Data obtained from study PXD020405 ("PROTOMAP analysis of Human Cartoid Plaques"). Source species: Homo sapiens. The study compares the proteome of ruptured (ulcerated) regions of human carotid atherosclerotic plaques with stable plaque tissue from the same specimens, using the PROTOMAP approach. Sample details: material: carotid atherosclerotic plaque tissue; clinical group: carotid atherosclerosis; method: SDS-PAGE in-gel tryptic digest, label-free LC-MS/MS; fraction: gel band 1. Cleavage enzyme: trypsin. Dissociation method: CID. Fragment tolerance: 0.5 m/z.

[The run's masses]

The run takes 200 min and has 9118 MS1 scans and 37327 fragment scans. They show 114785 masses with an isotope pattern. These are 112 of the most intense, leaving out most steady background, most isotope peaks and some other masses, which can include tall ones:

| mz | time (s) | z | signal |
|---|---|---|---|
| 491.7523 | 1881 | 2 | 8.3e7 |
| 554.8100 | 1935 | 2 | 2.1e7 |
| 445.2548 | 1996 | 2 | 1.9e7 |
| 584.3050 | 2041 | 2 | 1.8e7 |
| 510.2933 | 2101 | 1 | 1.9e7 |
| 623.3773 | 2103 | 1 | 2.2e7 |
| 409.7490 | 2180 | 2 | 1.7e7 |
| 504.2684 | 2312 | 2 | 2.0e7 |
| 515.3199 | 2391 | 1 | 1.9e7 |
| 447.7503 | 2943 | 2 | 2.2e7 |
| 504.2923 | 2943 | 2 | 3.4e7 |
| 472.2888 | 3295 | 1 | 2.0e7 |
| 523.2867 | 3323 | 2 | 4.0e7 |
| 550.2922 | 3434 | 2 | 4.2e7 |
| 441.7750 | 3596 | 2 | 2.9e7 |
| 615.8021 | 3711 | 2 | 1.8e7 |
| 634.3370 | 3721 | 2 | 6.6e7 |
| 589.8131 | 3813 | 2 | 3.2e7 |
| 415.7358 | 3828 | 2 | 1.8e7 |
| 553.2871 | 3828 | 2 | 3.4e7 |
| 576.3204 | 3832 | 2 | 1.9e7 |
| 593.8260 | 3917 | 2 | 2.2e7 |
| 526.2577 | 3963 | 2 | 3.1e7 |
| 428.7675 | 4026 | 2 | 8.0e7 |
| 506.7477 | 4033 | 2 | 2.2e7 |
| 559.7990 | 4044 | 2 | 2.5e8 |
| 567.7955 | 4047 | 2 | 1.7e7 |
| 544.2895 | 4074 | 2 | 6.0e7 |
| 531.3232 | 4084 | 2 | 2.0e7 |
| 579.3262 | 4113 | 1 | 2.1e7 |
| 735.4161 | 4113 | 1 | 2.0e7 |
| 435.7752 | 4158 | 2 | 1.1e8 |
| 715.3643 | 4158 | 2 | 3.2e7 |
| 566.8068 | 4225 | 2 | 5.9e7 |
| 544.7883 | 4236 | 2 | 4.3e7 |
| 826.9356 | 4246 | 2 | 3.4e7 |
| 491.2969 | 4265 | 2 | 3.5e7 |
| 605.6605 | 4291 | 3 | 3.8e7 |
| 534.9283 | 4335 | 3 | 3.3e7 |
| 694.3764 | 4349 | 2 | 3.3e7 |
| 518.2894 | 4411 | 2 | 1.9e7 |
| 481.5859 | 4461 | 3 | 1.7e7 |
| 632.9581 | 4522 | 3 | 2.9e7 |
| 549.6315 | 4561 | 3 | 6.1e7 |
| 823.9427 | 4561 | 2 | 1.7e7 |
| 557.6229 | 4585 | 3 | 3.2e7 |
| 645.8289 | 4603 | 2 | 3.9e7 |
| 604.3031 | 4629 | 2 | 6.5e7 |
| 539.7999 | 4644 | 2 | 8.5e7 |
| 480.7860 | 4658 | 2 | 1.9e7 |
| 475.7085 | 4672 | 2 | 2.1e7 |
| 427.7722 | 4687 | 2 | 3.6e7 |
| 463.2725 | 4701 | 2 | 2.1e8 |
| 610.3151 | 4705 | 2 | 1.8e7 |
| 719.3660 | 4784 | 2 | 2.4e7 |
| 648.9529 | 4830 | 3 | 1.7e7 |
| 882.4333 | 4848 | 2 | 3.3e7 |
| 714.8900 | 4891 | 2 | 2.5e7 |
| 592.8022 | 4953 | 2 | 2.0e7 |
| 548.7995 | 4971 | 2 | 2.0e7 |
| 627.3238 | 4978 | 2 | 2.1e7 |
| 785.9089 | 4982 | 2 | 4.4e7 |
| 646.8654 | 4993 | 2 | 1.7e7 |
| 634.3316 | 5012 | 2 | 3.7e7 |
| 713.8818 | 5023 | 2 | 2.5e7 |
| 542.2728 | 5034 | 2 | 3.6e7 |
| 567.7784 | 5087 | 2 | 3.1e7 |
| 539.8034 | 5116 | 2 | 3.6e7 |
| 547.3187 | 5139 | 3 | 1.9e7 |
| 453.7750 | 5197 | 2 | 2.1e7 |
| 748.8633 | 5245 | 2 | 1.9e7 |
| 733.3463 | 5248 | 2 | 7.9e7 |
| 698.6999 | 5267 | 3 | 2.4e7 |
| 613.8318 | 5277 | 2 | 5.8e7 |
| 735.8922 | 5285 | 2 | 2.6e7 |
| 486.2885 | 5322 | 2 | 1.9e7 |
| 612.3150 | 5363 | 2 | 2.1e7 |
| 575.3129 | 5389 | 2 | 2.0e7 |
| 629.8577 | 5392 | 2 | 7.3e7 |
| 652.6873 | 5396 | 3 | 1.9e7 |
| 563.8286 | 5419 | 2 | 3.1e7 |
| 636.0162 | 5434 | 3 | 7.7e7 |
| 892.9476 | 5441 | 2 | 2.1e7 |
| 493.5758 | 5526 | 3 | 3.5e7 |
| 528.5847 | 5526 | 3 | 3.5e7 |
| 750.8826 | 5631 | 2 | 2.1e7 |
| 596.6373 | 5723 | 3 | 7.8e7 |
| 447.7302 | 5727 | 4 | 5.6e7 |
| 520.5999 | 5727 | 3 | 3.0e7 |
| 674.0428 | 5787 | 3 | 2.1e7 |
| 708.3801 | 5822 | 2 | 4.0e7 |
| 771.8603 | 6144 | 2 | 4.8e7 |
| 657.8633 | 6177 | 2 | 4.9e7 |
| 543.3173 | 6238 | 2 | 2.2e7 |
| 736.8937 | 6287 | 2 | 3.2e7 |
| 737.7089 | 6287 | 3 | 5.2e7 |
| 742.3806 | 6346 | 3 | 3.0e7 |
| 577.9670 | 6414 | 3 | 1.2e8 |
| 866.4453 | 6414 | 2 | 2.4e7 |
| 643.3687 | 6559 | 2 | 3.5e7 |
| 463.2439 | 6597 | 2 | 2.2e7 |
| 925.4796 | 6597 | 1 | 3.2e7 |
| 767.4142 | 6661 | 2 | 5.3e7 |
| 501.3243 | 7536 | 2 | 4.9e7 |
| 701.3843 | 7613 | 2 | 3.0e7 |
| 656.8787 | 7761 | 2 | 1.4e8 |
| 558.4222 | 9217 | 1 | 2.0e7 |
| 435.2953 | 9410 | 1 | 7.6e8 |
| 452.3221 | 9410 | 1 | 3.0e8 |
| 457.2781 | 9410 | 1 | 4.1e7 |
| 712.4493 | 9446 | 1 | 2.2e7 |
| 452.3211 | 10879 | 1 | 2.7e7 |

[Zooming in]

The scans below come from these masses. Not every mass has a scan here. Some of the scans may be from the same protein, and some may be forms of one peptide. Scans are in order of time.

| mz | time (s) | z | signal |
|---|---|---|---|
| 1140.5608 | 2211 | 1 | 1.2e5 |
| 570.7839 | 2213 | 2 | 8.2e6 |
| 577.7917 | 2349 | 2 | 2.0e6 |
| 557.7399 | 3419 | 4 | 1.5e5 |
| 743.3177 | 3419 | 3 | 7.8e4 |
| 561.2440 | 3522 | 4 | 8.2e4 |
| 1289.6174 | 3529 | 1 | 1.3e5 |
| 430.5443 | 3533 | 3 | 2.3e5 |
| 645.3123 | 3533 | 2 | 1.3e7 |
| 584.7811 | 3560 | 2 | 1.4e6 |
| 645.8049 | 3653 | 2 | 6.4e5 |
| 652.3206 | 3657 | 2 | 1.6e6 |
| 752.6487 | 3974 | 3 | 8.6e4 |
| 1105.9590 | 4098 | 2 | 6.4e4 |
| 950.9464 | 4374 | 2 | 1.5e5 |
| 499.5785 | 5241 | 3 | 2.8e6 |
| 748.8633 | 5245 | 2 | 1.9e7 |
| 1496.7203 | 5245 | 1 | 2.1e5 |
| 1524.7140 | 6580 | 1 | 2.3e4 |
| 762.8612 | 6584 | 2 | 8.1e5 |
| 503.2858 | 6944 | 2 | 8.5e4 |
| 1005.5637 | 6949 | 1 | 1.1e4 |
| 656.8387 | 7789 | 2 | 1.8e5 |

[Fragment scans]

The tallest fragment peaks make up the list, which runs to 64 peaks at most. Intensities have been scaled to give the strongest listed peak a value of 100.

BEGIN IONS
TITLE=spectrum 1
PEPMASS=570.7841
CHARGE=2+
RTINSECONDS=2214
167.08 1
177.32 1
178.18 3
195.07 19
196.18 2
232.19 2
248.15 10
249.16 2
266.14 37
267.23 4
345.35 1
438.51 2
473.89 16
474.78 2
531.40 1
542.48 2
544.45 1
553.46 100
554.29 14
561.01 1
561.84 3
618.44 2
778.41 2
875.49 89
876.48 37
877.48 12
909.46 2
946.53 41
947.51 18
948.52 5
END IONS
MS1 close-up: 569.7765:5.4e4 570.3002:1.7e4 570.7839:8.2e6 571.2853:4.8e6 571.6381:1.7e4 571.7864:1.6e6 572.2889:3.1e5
Assigned peaks: 232.19 (y2 +GR), 618.44 (y6), 875.49 (y8 +PC[Carbamidomethyl]), 438.51 (y8 2+), 946.53 (y9 +A), 473.89 (y9 2+), 195.07 (b2 +GH), 266.14 (b3 +A), 909.46 (b9), 178.18 (b2-NH3), 248.15 (b3-H2O), 561.84 (p-H2O 2+), 876.48 (y8 13C), 947.51 (y9 13C)
Sequence: GHAPC[Carbamidomethyl]SSVLGR 99%
From: Latent-transforming growth factor beta-binding protein 2 (LTBP2, Q14767)

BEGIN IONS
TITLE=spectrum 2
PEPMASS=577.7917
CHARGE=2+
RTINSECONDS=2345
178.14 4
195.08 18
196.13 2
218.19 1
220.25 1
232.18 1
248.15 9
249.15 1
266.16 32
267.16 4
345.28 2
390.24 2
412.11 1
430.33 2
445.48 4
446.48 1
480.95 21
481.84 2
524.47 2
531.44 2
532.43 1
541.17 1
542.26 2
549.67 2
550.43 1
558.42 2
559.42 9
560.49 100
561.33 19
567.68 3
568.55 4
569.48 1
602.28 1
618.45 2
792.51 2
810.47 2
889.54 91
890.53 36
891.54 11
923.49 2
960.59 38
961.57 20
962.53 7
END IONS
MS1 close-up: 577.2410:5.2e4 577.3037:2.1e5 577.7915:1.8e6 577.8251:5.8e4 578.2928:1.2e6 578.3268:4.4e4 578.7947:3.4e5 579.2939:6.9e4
Against scan 1, this peptide measures about 14.02 Da heavier. Recurring here: scan 1's b2, b3, y2 and y6. Moved by the same mass, divided by the ion's charge: scan 1's b9 to 923.49, y8 to 889.54, y8 2+ to 445.48, y9 to 960.59, y9 2+ to 480.95.
Assigned peaks: 232.18 (y2 +GR), 531.44 (y5 +SVL), 618.45 (y6 +S), 889.54 (y8 +PC[Propionamide]), 445.48 (y8 2+), 960.59 (y9 +A), 480.95 (y9 2+), 195.08 (b2 +GH), 266.16 (b3 +A), 810.47 (b8), 923.49 (b9 +L), 178.14 (b2-NH3), 248.15 (b3-H2O), 890.53 (y8 13C), 961.57 (y9 13C)
Sequence: GHAPC[Propionamide]SSVLGR 75%
From: Latent-transforming growth factor beta-binding protein 2 (LTBP2, Q14767), if the peptide is right

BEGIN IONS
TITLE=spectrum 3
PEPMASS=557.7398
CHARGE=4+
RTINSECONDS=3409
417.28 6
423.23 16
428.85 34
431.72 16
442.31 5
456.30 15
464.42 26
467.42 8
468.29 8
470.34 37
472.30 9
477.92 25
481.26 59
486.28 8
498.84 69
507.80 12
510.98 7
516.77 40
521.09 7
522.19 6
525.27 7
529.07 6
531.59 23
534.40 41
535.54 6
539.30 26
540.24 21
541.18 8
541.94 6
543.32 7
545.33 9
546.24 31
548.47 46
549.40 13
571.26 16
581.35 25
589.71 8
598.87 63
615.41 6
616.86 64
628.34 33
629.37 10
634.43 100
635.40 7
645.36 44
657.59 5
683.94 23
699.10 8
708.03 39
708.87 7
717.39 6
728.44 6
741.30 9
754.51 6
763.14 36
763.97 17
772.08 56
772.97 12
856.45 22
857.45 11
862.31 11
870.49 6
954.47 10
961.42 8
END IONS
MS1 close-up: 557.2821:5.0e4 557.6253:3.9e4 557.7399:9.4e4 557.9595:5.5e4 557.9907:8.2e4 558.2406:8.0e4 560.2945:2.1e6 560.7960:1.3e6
Assigned peaks: 470.34 (y8 2+), 498.84 (y9 2+ +G), 534.40 (y10 2+ +A), 598.87 (y11 2+ +E), 634.43 (y12 2+ +A), 683.94 (y13 2+ +V), 545.33 (b4), 699.10 (b6 +PG), 862.31 (b7 +Y), 431.72 (b7 2+), 961.42 (b8 +V), 481.26 (b8 2+), 516.77 (b9 2+ +A), 581.35 (b10 2+ +E), 616.86 (b11 2+ +A), 645.36 (b12 2+ +G)
Sequence: C[Carbamidomethyl]HC[Carbamidomethyl]SPGYVAEAGPPHC[Carbamidomethyl]TAKE 99%
From: Latent-transforming growth factor beta-binding protein 2 (LTBP2, Q14767)

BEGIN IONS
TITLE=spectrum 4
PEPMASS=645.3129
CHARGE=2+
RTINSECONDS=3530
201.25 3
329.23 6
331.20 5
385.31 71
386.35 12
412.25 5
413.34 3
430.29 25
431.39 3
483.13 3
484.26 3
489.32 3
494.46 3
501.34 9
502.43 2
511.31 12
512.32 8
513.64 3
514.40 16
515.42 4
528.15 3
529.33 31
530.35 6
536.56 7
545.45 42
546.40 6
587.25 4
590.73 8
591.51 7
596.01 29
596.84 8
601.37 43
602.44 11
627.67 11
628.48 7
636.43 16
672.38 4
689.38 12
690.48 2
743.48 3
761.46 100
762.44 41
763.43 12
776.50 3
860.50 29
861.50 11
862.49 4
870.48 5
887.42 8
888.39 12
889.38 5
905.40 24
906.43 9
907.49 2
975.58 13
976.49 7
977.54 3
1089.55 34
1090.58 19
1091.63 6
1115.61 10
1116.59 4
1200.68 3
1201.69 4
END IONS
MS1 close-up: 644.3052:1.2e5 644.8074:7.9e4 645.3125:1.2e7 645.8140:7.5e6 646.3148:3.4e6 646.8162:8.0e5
Assigned peaks: 385.31 (y3 +PLR), 514.40 (y4 +E), 601.37 (y5 +S), 761.46 (y6 +C[Carbamidomethyl]), 860.50 (y7 +V), 975.58 (y8 +D), 1089.55 (y9 +N), 545.45 (y9 2+), 596.01 (y10 2+ +T), 201.25 (b2 +VT), 430.29 (b4 +ND), 529.33 (b5 +V), 689.38 (b6 +C[Carbamidomethyl]), 776.50 (b7 +S), 905.40 (b8 +E), 1115.61 (b10 +PL), 743.48 (y6-H2O), 412.25 (b4-H2O), 511.31 (b5-H2O), 672.38 (b6-NH3), 887.42 (b8-H2O), 888.39 (b8-NH3), 501.34 (a5), 636.43 (p-H2O 2+), 386.35 (y3 13C), 431.39 (b4 13C), 515.42 (y4 13C), 530.35 (b5 13C), 602.44 (y5 13C), 690.48 (b6 13C), 762.44 (y6 13C), 861.50 (y7 13C), 889.38 (b8-NH3 13C), 906.43 (b8 13C), 976.49 (y8 13C), 1090.58 (y9 13C), 1116.59 (b10 13C)
Sequence: VTNDVC[Carbamidomethyl]SEPLR 99%
From: Latent-transforming growth factor beta-binding protein 2 (LTBP2, Q14767)

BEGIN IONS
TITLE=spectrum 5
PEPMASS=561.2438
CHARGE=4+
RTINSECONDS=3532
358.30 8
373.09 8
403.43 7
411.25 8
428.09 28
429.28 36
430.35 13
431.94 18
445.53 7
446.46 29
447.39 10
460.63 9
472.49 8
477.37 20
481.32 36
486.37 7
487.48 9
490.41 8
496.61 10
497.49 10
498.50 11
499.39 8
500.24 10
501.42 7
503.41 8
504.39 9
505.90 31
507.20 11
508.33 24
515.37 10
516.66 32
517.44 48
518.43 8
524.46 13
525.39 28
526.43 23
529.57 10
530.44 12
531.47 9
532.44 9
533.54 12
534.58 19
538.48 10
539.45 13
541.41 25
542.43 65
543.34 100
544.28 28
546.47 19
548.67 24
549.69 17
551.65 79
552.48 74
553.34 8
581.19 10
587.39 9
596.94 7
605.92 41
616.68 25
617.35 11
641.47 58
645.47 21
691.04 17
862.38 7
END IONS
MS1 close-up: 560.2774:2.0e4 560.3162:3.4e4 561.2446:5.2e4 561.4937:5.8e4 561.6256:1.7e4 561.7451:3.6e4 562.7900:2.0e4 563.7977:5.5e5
Assigned peaks: 505.90 (y9 2+), 541.41 (y10 2+ +A), 605.92 (y11 2+ +E), 641.47 (y12 2+ +A), 691.04 (y13 2+ +V), 862.38 (b7), 431.94 (b7 2+), 481.32 (b8 2+ +V), 516.66 (b9 2+ +A), 581.19 (b10 2+ +E), 616.68 (b11 2+ +A), 645.47 (b12 2+ +G), 596.94 (y11-H2O 2+)
Sequence: C[Carbamidomethyl]HC[Carbamidomethyl]SPGYVAEAGPPHC[Carbamidomethyl]TAKE[Methyl] 20%; C[Carbamidomethyl]HC[Carbamidomethyl]SPGYVAEAGPPHC[Carbamidomethyl]TAK[Methyl]E 15%
The peaks do not settle the modification site.
From: Latent-transforming growth factor beta-binding protein 2 (LTBP2, Q14767), if the peptide is right

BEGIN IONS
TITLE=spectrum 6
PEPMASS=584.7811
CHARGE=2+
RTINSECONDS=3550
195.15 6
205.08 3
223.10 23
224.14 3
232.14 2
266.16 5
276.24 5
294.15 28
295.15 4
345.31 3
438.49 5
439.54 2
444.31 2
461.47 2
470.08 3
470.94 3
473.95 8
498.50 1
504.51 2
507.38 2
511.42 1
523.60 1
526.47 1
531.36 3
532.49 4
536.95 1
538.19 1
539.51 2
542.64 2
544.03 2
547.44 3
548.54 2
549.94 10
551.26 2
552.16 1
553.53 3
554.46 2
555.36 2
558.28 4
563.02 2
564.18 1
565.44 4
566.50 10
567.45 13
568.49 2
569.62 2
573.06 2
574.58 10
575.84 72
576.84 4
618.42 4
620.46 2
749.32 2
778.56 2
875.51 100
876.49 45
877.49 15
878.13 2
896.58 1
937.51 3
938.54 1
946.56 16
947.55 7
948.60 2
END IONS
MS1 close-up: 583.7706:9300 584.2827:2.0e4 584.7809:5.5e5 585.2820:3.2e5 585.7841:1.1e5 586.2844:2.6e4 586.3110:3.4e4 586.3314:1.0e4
Relative to scan 1, this peptide measures about 27.99 Da heavier. Shared peaks include scan 1's y2, y6, y8, y9 and y9 2+. Moved by the same mass: scan 1's b2 to 223.10, b3 to 294.15, b9 to 937.51.
Assigned peaks: 232.14 (y2 +GR), 345.31 (y3 +L), 444.31 (y4 +V), 531.36 (y5 +S), 618.42 (y6 +S), 778.56 (y7 +C[Carbamidomethyl]), 875.51 (y8 +P), 946.56 (y9 +A), 473.95 (y9 2+), 223.10 (b2 +[Formyl]-GH), 294.15 (b3 +A), 551.26 (b5 +PC[Carbamidomethyl]), 937.51 (b9), 205.08 (b2-H2O), 195.15 (a2), 266.16 (a3), 575.84 (p-H2O 2+), 876.49 (y8 13C), 938.54 (b9 13C), 947.55 (y9 13C)
Sequence: [Formyl]-GHAPC[Carbamidomethyl]SSVLGR 80%
From: Latent-transforming growth factor beta-binding protein 2 (LTBP2, Q14767), if the peptide is right

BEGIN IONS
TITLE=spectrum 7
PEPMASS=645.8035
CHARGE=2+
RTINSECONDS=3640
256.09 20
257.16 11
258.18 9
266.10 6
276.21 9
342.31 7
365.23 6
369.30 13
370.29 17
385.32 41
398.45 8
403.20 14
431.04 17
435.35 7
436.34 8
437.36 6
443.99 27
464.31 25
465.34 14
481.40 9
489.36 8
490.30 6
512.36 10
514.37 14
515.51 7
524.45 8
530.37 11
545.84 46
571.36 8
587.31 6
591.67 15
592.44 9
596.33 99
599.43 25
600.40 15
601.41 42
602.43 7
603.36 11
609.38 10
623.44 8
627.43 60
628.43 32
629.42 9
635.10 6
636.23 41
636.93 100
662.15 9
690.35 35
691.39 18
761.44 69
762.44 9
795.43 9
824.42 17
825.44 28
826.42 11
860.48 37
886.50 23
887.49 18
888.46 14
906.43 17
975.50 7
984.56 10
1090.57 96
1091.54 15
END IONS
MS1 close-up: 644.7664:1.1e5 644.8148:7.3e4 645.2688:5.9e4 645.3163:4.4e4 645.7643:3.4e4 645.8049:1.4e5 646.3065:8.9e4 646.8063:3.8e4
Compared with scan 4, this peptide measures about 0.98 Da heavier. Recurring here: that scan's y3, y4, y5, y6, y7, y9 2+ and y10 2+.
Assigned peaks: 385.32 (y3 +PLR), 514.37 (y4 +E), 601.41 (y5 +S), 761.44 (y6 +C[Carbamidomethyl]), 860.48 (y7 +V), 1090.57 (y9 +N[Deamidated]D), 545.84 (y9 2+), 596.33 (y10 2+ +T), 530.37 (b5), 690.35 (b6 +C[Carbamidomethyl]), 906.43 (b8 +SE), 587.31 (y10-H2O 2+), 512.36 (b5-H2O), 403.20 (a4), 636.93 (p-H2O 2+), 515.51 (y4 13C), 602.43 (y5 13C), 691.39 (b6 13C), 762.44 (y6 13C), 1091.54 (y9 13C)
Sequence: VTN[Deamidated]DVC[Carbamidomethyl]SEPLR 99%
From: Latent-transforming growth factor beta-binding protein 2 (LTBP2, Q14767)

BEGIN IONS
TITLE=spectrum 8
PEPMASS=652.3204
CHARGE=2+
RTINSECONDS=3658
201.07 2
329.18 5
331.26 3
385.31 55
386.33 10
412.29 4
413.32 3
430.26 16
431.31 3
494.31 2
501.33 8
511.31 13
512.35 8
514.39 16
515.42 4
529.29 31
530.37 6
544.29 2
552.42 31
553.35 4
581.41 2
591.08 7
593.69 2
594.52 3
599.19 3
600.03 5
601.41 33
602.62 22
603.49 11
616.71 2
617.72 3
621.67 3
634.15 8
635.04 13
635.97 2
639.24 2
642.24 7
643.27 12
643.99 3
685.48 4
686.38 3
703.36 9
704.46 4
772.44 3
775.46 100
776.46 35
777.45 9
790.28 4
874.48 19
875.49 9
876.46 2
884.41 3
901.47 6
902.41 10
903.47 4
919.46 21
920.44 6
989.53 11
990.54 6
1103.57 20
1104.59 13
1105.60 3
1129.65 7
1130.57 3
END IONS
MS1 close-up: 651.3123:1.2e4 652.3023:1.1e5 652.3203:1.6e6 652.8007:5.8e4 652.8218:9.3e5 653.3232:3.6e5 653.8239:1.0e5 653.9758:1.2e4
Compared with scan 4, the neutral mass is about 14.01 Da heavier. Recurring here: scan 4's b2, b4, b5, y3, y4 and y5. Shifted by that mass: that scan's b6 to 703.36, b7 to 790.28, b8 to 919.46, b10 to 1129.65, y6 to 775.46.
Assigned peaks: 385.31 (y3 +PLR), 514.39 (y4 +E), 601.41 (y5 +S), 775.46 (y6 +C[Propionamide]), 874.48 (y7 +V), 989.53 (y8 +D), 1103.57 (y9 +N), 552.42 (y9 2+), 201.07 (b2 +VT), 430.26 (b4 +ND), 529.29 (b5 +V), 703.36 (b6 +C[Propionamide]), 790.28 (b7 +S), 919.46 (b8 +E), 1129.65 (b10 +PL), 412.29 (b4-H2O), 511.31 (b5-H2O), 685.48 (b6-H2O), 772.44 (b7-H2O), 901.47 (b8-H2O), 902.41 (b8-NH3), 501.33 (a5), 643.27 (p-H2O 2+), 386.33 (y3 13C), 431.31 (b4 13C), 515.42 (y4 13C), 530.37 (b5 13C), 704.46 (b6 13C), 776.46 (y6 13C), 875.49 (y7 13C), 903.47 (b8-NH3 13C), 920.44 (b8 13C), 990.54 (y8 13C), 1104.59 (y9 13C), 1130.57 (b10 13C)
Sequence: VTNDVC[Propionamide]SEPLR 75%
From: Latent-transforming growth factor beta-binding protein 2 (LTBP2, Q14767), if the peptide is right

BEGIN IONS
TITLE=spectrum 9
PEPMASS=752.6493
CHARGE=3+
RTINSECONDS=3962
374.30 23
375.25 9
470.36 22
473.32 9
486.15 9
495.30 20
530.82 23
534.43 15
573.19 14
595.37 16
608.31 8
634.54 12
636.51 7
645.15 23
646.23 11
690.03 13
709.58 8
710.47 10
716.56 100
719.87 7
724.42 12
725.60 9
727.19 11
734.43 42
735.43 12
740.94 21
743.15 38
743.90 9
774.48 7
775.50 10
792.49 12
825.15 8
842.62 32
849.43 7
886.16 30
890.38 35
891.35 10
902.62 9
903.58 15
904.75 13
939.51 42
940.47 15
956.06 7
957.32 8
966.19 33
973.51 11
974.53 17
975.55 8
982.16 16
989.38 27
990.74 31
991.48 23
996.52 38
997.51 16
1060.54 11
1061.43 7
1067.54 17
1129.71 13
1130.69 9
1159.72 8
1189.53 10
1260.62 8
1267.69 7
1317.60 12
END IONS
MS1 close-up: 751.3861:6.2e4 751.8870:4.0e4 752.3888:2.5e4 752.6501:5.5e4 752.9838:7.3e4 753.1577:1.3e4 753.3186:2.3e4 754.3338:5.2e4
Compared with scan 3, this peptide measures about 28.00 Da heavier. Recurring here: that scan's y8 2+, y10 2+ and y12 2+. Moved by the same mass, divided by the ion's charge: scan 3's b4 to 573.19, b6 to 727.19, b7 to 890.38, b8 to 989.38, b8 2+ to 495.30.
Assigned peaks: 608.31 (y5), 939.51 (y8 +PPH), 470.36 (y8 2+), 996.52 (y9 +G), 1067.54 (y10 +A), 534.43 (y10 2+), 1267.69 (y12 +AE), 634.54 (y12 2+), 842.62 (y16 2+), 886.16 (y17 2+ +S), 966.19 (y18 2+ +C[Carbamidomethyl]), 486.15 (b3 +[Formyl]-C[Carbamidomethyl]HC[Carbamidomethyl]), 573.19 (b4 +S), 727.19 (b6 +PG), 890.38 (b7 +Y), 989.38 (b8 +V), 495.30 (b8 2+), 1060.54 (b9 +A), 530.82 (b9 2+), 1189.53 (b10 +E), 595.37 (b10 2+), 1260.62 (b11 +A), 1317.60 (b12 +G), 825.15 (b15 2+ +PPH), 990.74 (b18 2+ +C[Carbamidomethyl]TA), 982.16 (b18-H2O 2+), 891.35 (b7 13C), 940.47 (y8 13C), 997.51 (y9 13C), 1061.43 (b9 13C)
Sequence: [Formyl]-C[Carbamidomethyl]HC[Carbamidomethyl]SPGYVAEAGPPHC[Carbamidomethyl]TAKE 85%
From: Latent-transforming growth factor beta-binding protein 2 (LTBP2, Q14767)

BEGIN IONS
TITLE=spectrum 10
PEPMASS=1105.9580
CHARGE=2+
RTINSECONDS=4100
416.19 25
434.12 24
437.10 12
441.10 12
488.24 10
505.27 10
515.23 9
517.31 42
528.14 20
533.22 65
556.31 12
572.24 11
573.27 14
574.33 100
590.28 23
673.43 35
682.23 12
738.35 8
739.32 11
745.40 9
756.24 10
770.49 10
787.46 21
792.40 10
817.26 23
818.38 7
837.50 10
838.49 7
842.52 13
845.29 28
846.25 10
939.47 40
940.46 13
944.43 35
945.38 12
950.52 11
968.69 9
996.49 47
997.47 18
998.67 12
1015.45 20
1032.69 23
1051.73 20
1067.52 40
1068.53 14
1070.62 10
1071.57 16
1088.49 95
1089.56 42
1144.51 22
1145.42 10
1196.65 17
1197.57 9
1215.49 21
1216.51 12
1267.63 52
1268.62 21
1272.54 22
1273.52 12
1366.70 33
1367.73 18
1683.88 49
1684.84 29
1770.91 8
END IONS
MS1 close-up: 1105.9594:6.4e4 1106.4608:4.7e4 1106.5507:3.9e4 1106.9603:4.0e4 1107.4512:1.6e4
Relative to scan 3, this peptide measures about 17.03 Da lighter. Shifted by that mass: that scan's b4 to 528.14, b6 to 682.23, b7 to 845.29, b8 to 944.43.
Assigned peaks: 745.40 (y6), 842.52 (y7 +P), 939.47 (y8 +P), 996.49 (y9 +G), 1067.52 (y10 +A), 1196.65 (y11 +E), 1267.63 (y12 +A), 1366.70 (y13 +V), 1683.88 (y16 +PGY), 1770.91 (y17 +S), 441.10 (b3 +C[Pyro-carbamidomethyl]HC[Carbamidomethyl]), 528.14 (b4 +S), 682.23 (b6 +PG), 845.29 (b7 +Y), 944.43 (b8 +V), 1015.45 (b9 +A), 1144.51 (b10 +E), 1215.49 (b11 +A), 1272.54 (b12 +G), 1032.69 (b19 2+), 590.28 (y5-H2O), 817.26 (a7), 846.25 (b7 13C), 940.46 (y8 13C), 945.38 (b8 13C), 1068.53 (y10 13C), 1145.42 (b10 13C), 1197.57 (y11 13C), 1216.51 (b11 13C), 1268.62 (y12 13C), 1273.52 (b12 13C), 1367.73 (y13 13C), 1684.84 (y16 13C)
Sequence: C[Pyro-carbamidomethyl]HC[Carbamidomethyl]SPGYVAEAGPPHC[Carbamidomethyl]TAKE 75%
From: Latent-transforming growth factor beta-binding protein 2 (LTBP2, Q14767), if the peptide is right

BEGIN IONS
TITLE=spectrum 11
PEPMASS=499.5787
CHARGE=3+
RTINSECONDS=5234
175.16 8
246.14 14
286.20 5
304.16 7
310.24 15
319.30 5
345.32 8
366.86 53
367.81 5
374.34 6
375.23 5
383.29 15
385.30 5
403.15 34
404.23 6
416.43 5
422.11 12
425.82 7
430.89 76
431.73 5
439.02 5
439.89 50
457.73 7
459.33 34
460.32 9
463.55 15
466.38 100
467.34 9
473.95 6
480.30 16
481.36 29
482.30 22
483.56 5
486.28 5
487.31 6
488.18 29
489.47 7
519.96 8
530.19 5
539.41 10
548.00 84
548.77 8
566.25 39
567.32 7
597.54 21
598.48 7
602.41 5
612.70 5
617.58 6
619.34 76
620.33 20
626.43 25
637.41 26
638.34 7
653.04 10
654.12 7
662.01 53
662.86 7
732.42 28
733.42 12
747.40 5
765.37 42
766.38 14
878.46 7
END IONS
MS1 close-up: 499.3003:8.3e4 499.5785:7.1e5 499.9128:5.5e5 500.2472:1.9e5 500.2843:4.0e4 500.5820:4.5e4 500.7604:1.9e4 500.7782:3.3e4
Assigned peaks: 246.14 (y2 +AR), 345.32 (y3 +V), 459.33 (y4 +N), 619.34 (y5 +C[Carbamidomethyl]), 732.42 (y6 +L), 366.86 (y6 2+), 430.89 (y7 2+ +Q), 466.38 (y8 2+ +A), 548.00 (y9 2+ +Y), 597.54 (y10 2+ +V), 304.16 (b3 +SSE), 403.15 (b4 +V), 566.25 (b5 +Y), 637.41 (b6 +A), 319.30 (b6 2+), 765.37 (b7 +Q), 383.29 (b7 2+), 878.46 (b8 +L), 439.89 (b8 2+), 519.96 (b9 2+ +C[Carbamidomethyl]), 626.43 (b11 2+ +NV), 286.20 (b3-H2O), 385.30 (b4-H2O), 747.40 (b7-H2O), 310.24 (y5 2+ or b6-H2O 2+), 653.04 (b12-H2O 2+ or y11-H2O 2+), 662.01 (y11 2+ or b12 2+), 404.23 (b4 13C), 460.32 (y4 13C), 567.32 (b5 13C), 620.33 (y5 13C), 638.34 (b6 13C), 733.42 (y6 13C), 766.38 (b7 13C)
Sequence: SSEVYAQLC[Carbamidomethyl]NVAR 99%
From: Latent-transforming growth factor beta-binding protein 2 (LTBP2, Q14767)

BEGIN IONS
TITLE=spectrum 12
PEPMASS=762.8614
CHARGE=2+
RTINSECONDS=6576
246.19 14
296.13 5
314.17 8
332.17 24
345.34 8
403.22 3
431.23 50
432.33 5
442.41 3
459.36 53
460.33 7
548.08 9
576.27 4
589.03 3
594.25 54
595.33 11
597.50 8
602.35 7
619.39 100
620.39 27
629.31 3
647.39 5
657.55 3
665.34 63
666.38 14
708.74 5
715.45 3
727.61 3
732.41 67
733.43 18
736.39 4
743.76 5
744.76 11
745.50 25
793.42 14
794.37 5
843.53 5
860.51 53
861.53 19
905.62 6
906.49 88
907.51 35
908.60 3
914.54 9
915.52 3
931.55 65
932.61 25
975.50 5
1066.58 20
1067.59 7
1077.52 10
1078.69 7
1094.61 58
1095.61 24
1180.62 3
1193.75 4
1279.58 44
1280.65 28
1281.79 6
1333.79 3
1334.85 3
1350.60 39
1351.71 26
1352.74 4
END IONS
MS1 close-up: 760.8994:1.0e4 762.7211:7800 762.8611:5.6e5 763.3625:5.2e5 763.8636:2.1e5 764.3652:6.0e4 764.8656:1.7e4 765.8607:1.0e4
Compared with scan 11, this peptide measures about 27.99 Da heavier. Shared peaks include that scan's y2, y3, y4, y5, y6, y9 2+ and y10 2+. Moved by the same mass: scan 11's b3 to 332.17, b4 to 431.23, b5 to 594.25, b6 to 665.34, b7 to 793.42.
Assigned peaks: 246.19 (y2 +AR), 345.34 (y3 +V), 459.36 (y4 +N), 619.39 (y5 +C[Carbamidomethyl]), 732.41 (y6 +L), 860.51 (y7 +Q), 931.55 (y8 +A), 1094.61 (y9 +Y), 548.08 (y9 2+), 1193.75 (y10 +V), 597.50 (y10 2+), 332.17 (b3 +[Formyl]-SSE), 431.23 (b4 +V), 594.25 (b5 +Y), 665.34 (b6 +A), 793.42 (b7 +Q), 906.49 (b8 +L), 1066.58 (b9 +C[Carbamidomethyl]), 1180.62 (b10 +N), 1279.58 (b11 +V), 1350.60 (b12 +A), 602.35 (y5-NH3), 715.45 (y6-NH3), 843.53 (y7-NH3), 914.54 (y8-NH3), 1077.52 (y9-NH3), 314.17 (b3-H2O), 576.27 (b5-H2O), 647.39 (b6-H2O), 403.22 (a4), 432.33 (b4 13C), 460.33 (y4 13C), 595.33 (b5 13C), 620.39 (y5 13C), 666.38 (b6 13C), 733.43 (y6 13C), 794.37 (b7 13C), 861.53 (y7 13C), 907.51 (b8 13C), 915.52 (y8-NH3 13C), 932.61 (y8 13C), 1067.59 (b9 13C), 1078.69 (y9-NH3 13C), 1095.61 (y9 13C), 1280.65 (b11 13C), 1351.71 (b12 13C)
Sequence: [Formyl]-SSEVYAQLC[Carbamidomethyl]NVAR 90%
From: Latent-transforming growth factor beta-binding protein 2 (LTBP2, Q14767)

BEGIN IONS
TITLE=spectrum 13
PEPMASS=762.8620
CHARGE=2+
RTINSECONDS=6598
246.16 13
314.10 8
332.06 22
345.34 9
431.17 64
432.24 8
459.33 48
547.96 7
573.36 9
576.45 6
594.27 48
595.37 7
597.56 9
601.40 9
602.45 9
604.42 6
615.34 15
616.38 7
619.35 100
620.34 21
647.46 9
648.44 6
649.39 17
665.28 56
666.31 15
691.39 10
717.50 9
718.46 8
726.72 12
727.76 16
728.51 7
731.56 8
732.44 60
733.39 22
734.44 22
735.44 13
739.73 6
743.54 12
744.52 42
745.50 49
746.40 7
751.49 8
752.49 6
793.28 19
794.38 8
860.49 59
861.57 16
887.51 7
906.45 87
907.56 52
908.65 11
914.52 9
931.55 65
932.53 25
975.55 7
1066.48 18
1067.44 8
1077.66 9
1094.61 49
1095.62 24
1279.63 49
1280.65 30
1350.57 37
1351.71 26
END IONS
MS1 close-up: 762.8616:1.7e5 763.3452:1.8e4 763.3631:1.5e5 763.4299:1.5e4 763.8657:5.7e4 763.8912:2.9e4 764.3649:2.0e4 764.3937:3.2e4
The same precursor as scan 12 and at about the same time. Shared peaks include that scan's y4, y5, y6, y7, y8, y9, y9 2+ and y10 2+.
Assigned peaks: 246.16 (y2 +AR), 345.34 (y3 +V), 459.33 (y4 +N), 619.35 (y5 +C[Carbamidomethyl]), 732.44 (y6 +L), 860.49 (y7 +Q), 931.55 (y8 +A), 1094.61 (y9 +Y), 547.96 (y9 2+), 597.56 (y10 2+ +V), 332.06 (b3 +[Formyl]-SSE), 431.17 (b4 +V), 594.27 (b5 +Y), 665.28 (b6 +A), 793.28 (b7 +Q), 906.45 (b8 +L), 1066.48 (b9 +C[Carbamidomethyl]), 1279.63 (b11 +NV), 1350.57 (b12 +A), 601.40 (y5-H2O), 914.52 (y8-NH3), 314.10 (b3-H2O), 576.45 (b5-H2O), 432.24 (b4 13C), 595.37 (b5 13C), 620.34 (y5 13C), 666.31 (b6 13C), 733.39 (y6 13C), 794.38 (b7 13C), 861.57 (y7 13C), 907.56 (b8 13C), 932.53 (y8 13C), 1067.44 (b9 13C), 1095.62 (y9 13C), 1280.65 (b11 13C), 1351.71 (b12 13C)
Sequence: [Formyl]-SSEVYAQLC[Carbamidomethyl]NVAR 90%
From: Latent-transforming growth factor beta-binding protein 2 (LTBP2, Q14767)

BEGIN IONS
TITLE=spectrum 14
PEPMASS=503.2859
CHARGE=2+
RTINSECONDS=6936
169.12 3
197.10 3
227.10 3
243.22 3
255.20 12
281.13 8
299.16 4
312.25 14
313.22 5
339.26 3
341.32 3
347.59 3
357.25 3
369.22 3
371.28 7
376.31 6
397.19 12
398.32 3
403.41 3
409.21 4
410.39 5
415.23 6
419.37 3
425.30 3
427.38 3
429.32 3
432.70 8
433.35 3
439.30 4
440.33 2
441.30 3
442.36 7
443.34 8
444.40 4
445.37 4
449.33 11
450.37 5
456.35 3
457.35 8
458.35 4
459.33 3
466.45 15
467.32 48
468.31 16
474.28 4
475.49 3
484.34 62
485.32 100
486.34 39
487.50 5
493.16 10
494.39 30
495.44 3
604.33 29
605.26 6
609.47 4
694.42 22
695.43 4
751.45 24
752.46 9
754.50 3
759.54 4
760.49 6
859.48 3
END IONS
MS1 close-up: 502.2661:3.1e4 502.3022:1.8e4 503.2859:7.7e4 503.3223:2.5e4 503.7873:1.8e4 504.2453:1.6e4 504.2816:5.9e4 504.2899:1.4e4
Assigned peaks: 397.19 (y3 +YSK), 484.34 (y4 +S), 694.42 (y6 +PL), 751.45 (y7 +G), 255.20 (b2 +[Formyl]-IL), 312.25 (b3 +G), 409.21 (b4 +P), 609.47 (b6 +LS), 859.48 (b8 +YS), 754.50 (b7-H2O), 398.32 (y3 13C), 695.43 (y6 13C), 752.46 (y7 13C)
Sequence: [Formyl]-ILGPLSYSK 90%
From: Lumican (LUM, P51884)

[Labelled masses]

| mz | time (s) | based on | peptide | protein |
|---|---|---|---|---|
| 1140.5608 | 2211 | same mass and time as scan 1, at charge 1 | GHAPC[Carbamidomethyl]SSVLGR | LTBP2 |
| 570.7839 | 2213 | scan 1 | GHAPC[Carbamidomethyl]SSVLGR | LTBP2 |
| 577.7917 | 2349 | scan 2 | GHAPC[Propionamide]SSVLGR (uncertain) | LTBP2, if the peptide is right |
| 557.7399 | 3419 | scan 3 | C[Carbamidomethyl]HC[Carbamidomethyl]SPGYVAEAGPPHC[Carbamidomethyl]TAKE | LTBP2 |
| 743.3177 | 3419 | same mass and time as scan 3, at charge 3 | C[Carbamidomethyl]HC[Carbamidomethyl]SPGYVAEAGPPHC[Carbamidomethyl]TAKE | LTBP2 |
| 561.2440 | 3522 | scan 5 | C[Carbamidomethyl]HC[Carbamidomethyl]SPGYVAEAGPPHC[Carbamidomethyl]TAKE[Methyl] (only a guess) | LTBP2, if the peptide is right |
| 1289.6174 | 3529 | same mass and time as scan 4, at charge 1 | VTNDVC[Carbamidomethyl]SEPLR | LTBP2 |
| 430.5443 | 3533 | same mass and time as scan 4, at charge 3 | VTNDVC[Carbamidomethyl]SEPLR | LTBP2 |
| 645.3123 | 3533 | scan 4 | VTNDVC[Carbamidomethyl]SEPLR | LTBP2 |
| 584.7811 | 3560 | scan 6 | [Formyl]-GHAPC[Carbamidomethyl]SSVLGR (uncertain) | LTBP2, if the peptide is right |
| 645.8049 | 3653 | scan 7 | VTN[Deamidated]DVC[Carbamidomethyl]SEPLR | LTBP2 |
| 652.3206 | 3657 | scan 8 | VTNDVC[Propionamide]SEPLR (uncertain) | LTBP2, if the peptide is right |
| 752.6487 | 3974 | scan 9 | [Formyl]-C[Carbamidomethyl]HC[Carbamidomethyl]SPGYVAEAGPPHC[Carbamidomethyl]TAKE | LTBP2 |
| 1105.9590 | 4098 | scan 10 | C[Pyro-carbamidomethyl]HC[Carbamidomethyl]SPGYVAEAGPPHC[Carbamidomethyl]TAKE (uncertain) | LTBP2, if the peptide is right |
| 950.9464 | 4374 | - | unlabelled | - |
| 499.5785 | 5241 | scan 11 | SSEVYAQLC[Carbamidomethyl]NVAR | LTBP2 |
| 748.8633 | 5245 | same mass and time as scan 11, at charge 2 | SSEVYAQLC[Carbamidomethyl]NVAR | LTBP2 |
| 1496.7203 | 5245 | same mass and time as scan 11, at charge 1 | SSEVYAQLC[Carbamidomethyl]NVAR | LTBP2 |
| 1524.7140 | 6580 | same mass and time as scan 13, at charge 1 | [Formyl]-SSEVYAQLC[Carbamidomethyl]NVAR | LTBP2 |
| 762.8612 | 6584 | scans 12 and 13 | [Formyl]-SSEVYAQLC[Carbamidomethyl]NVAR | LTBP2 |
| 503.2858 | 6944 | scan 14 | [Formyl]-ILGPLSYSK | LUM |
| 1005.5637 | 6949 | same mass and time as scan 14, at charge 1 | [Formyl]-ILGPLSYSK | LUM |
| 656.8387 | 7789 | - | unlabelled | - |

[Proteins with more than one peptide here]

- Scans 1, 3, 4, 7, 9, 11, 12 and 13: 4 peptides of Latent-transforming growth factor beta-binding protein 2 (LTBP2, Q14767). These scans cover residues 1419-1429, 1590-1600, 1628-1640 and 1802-1821 of its 1821 residues. Scans 2, 5, 6, 8 and 10 may belong here too.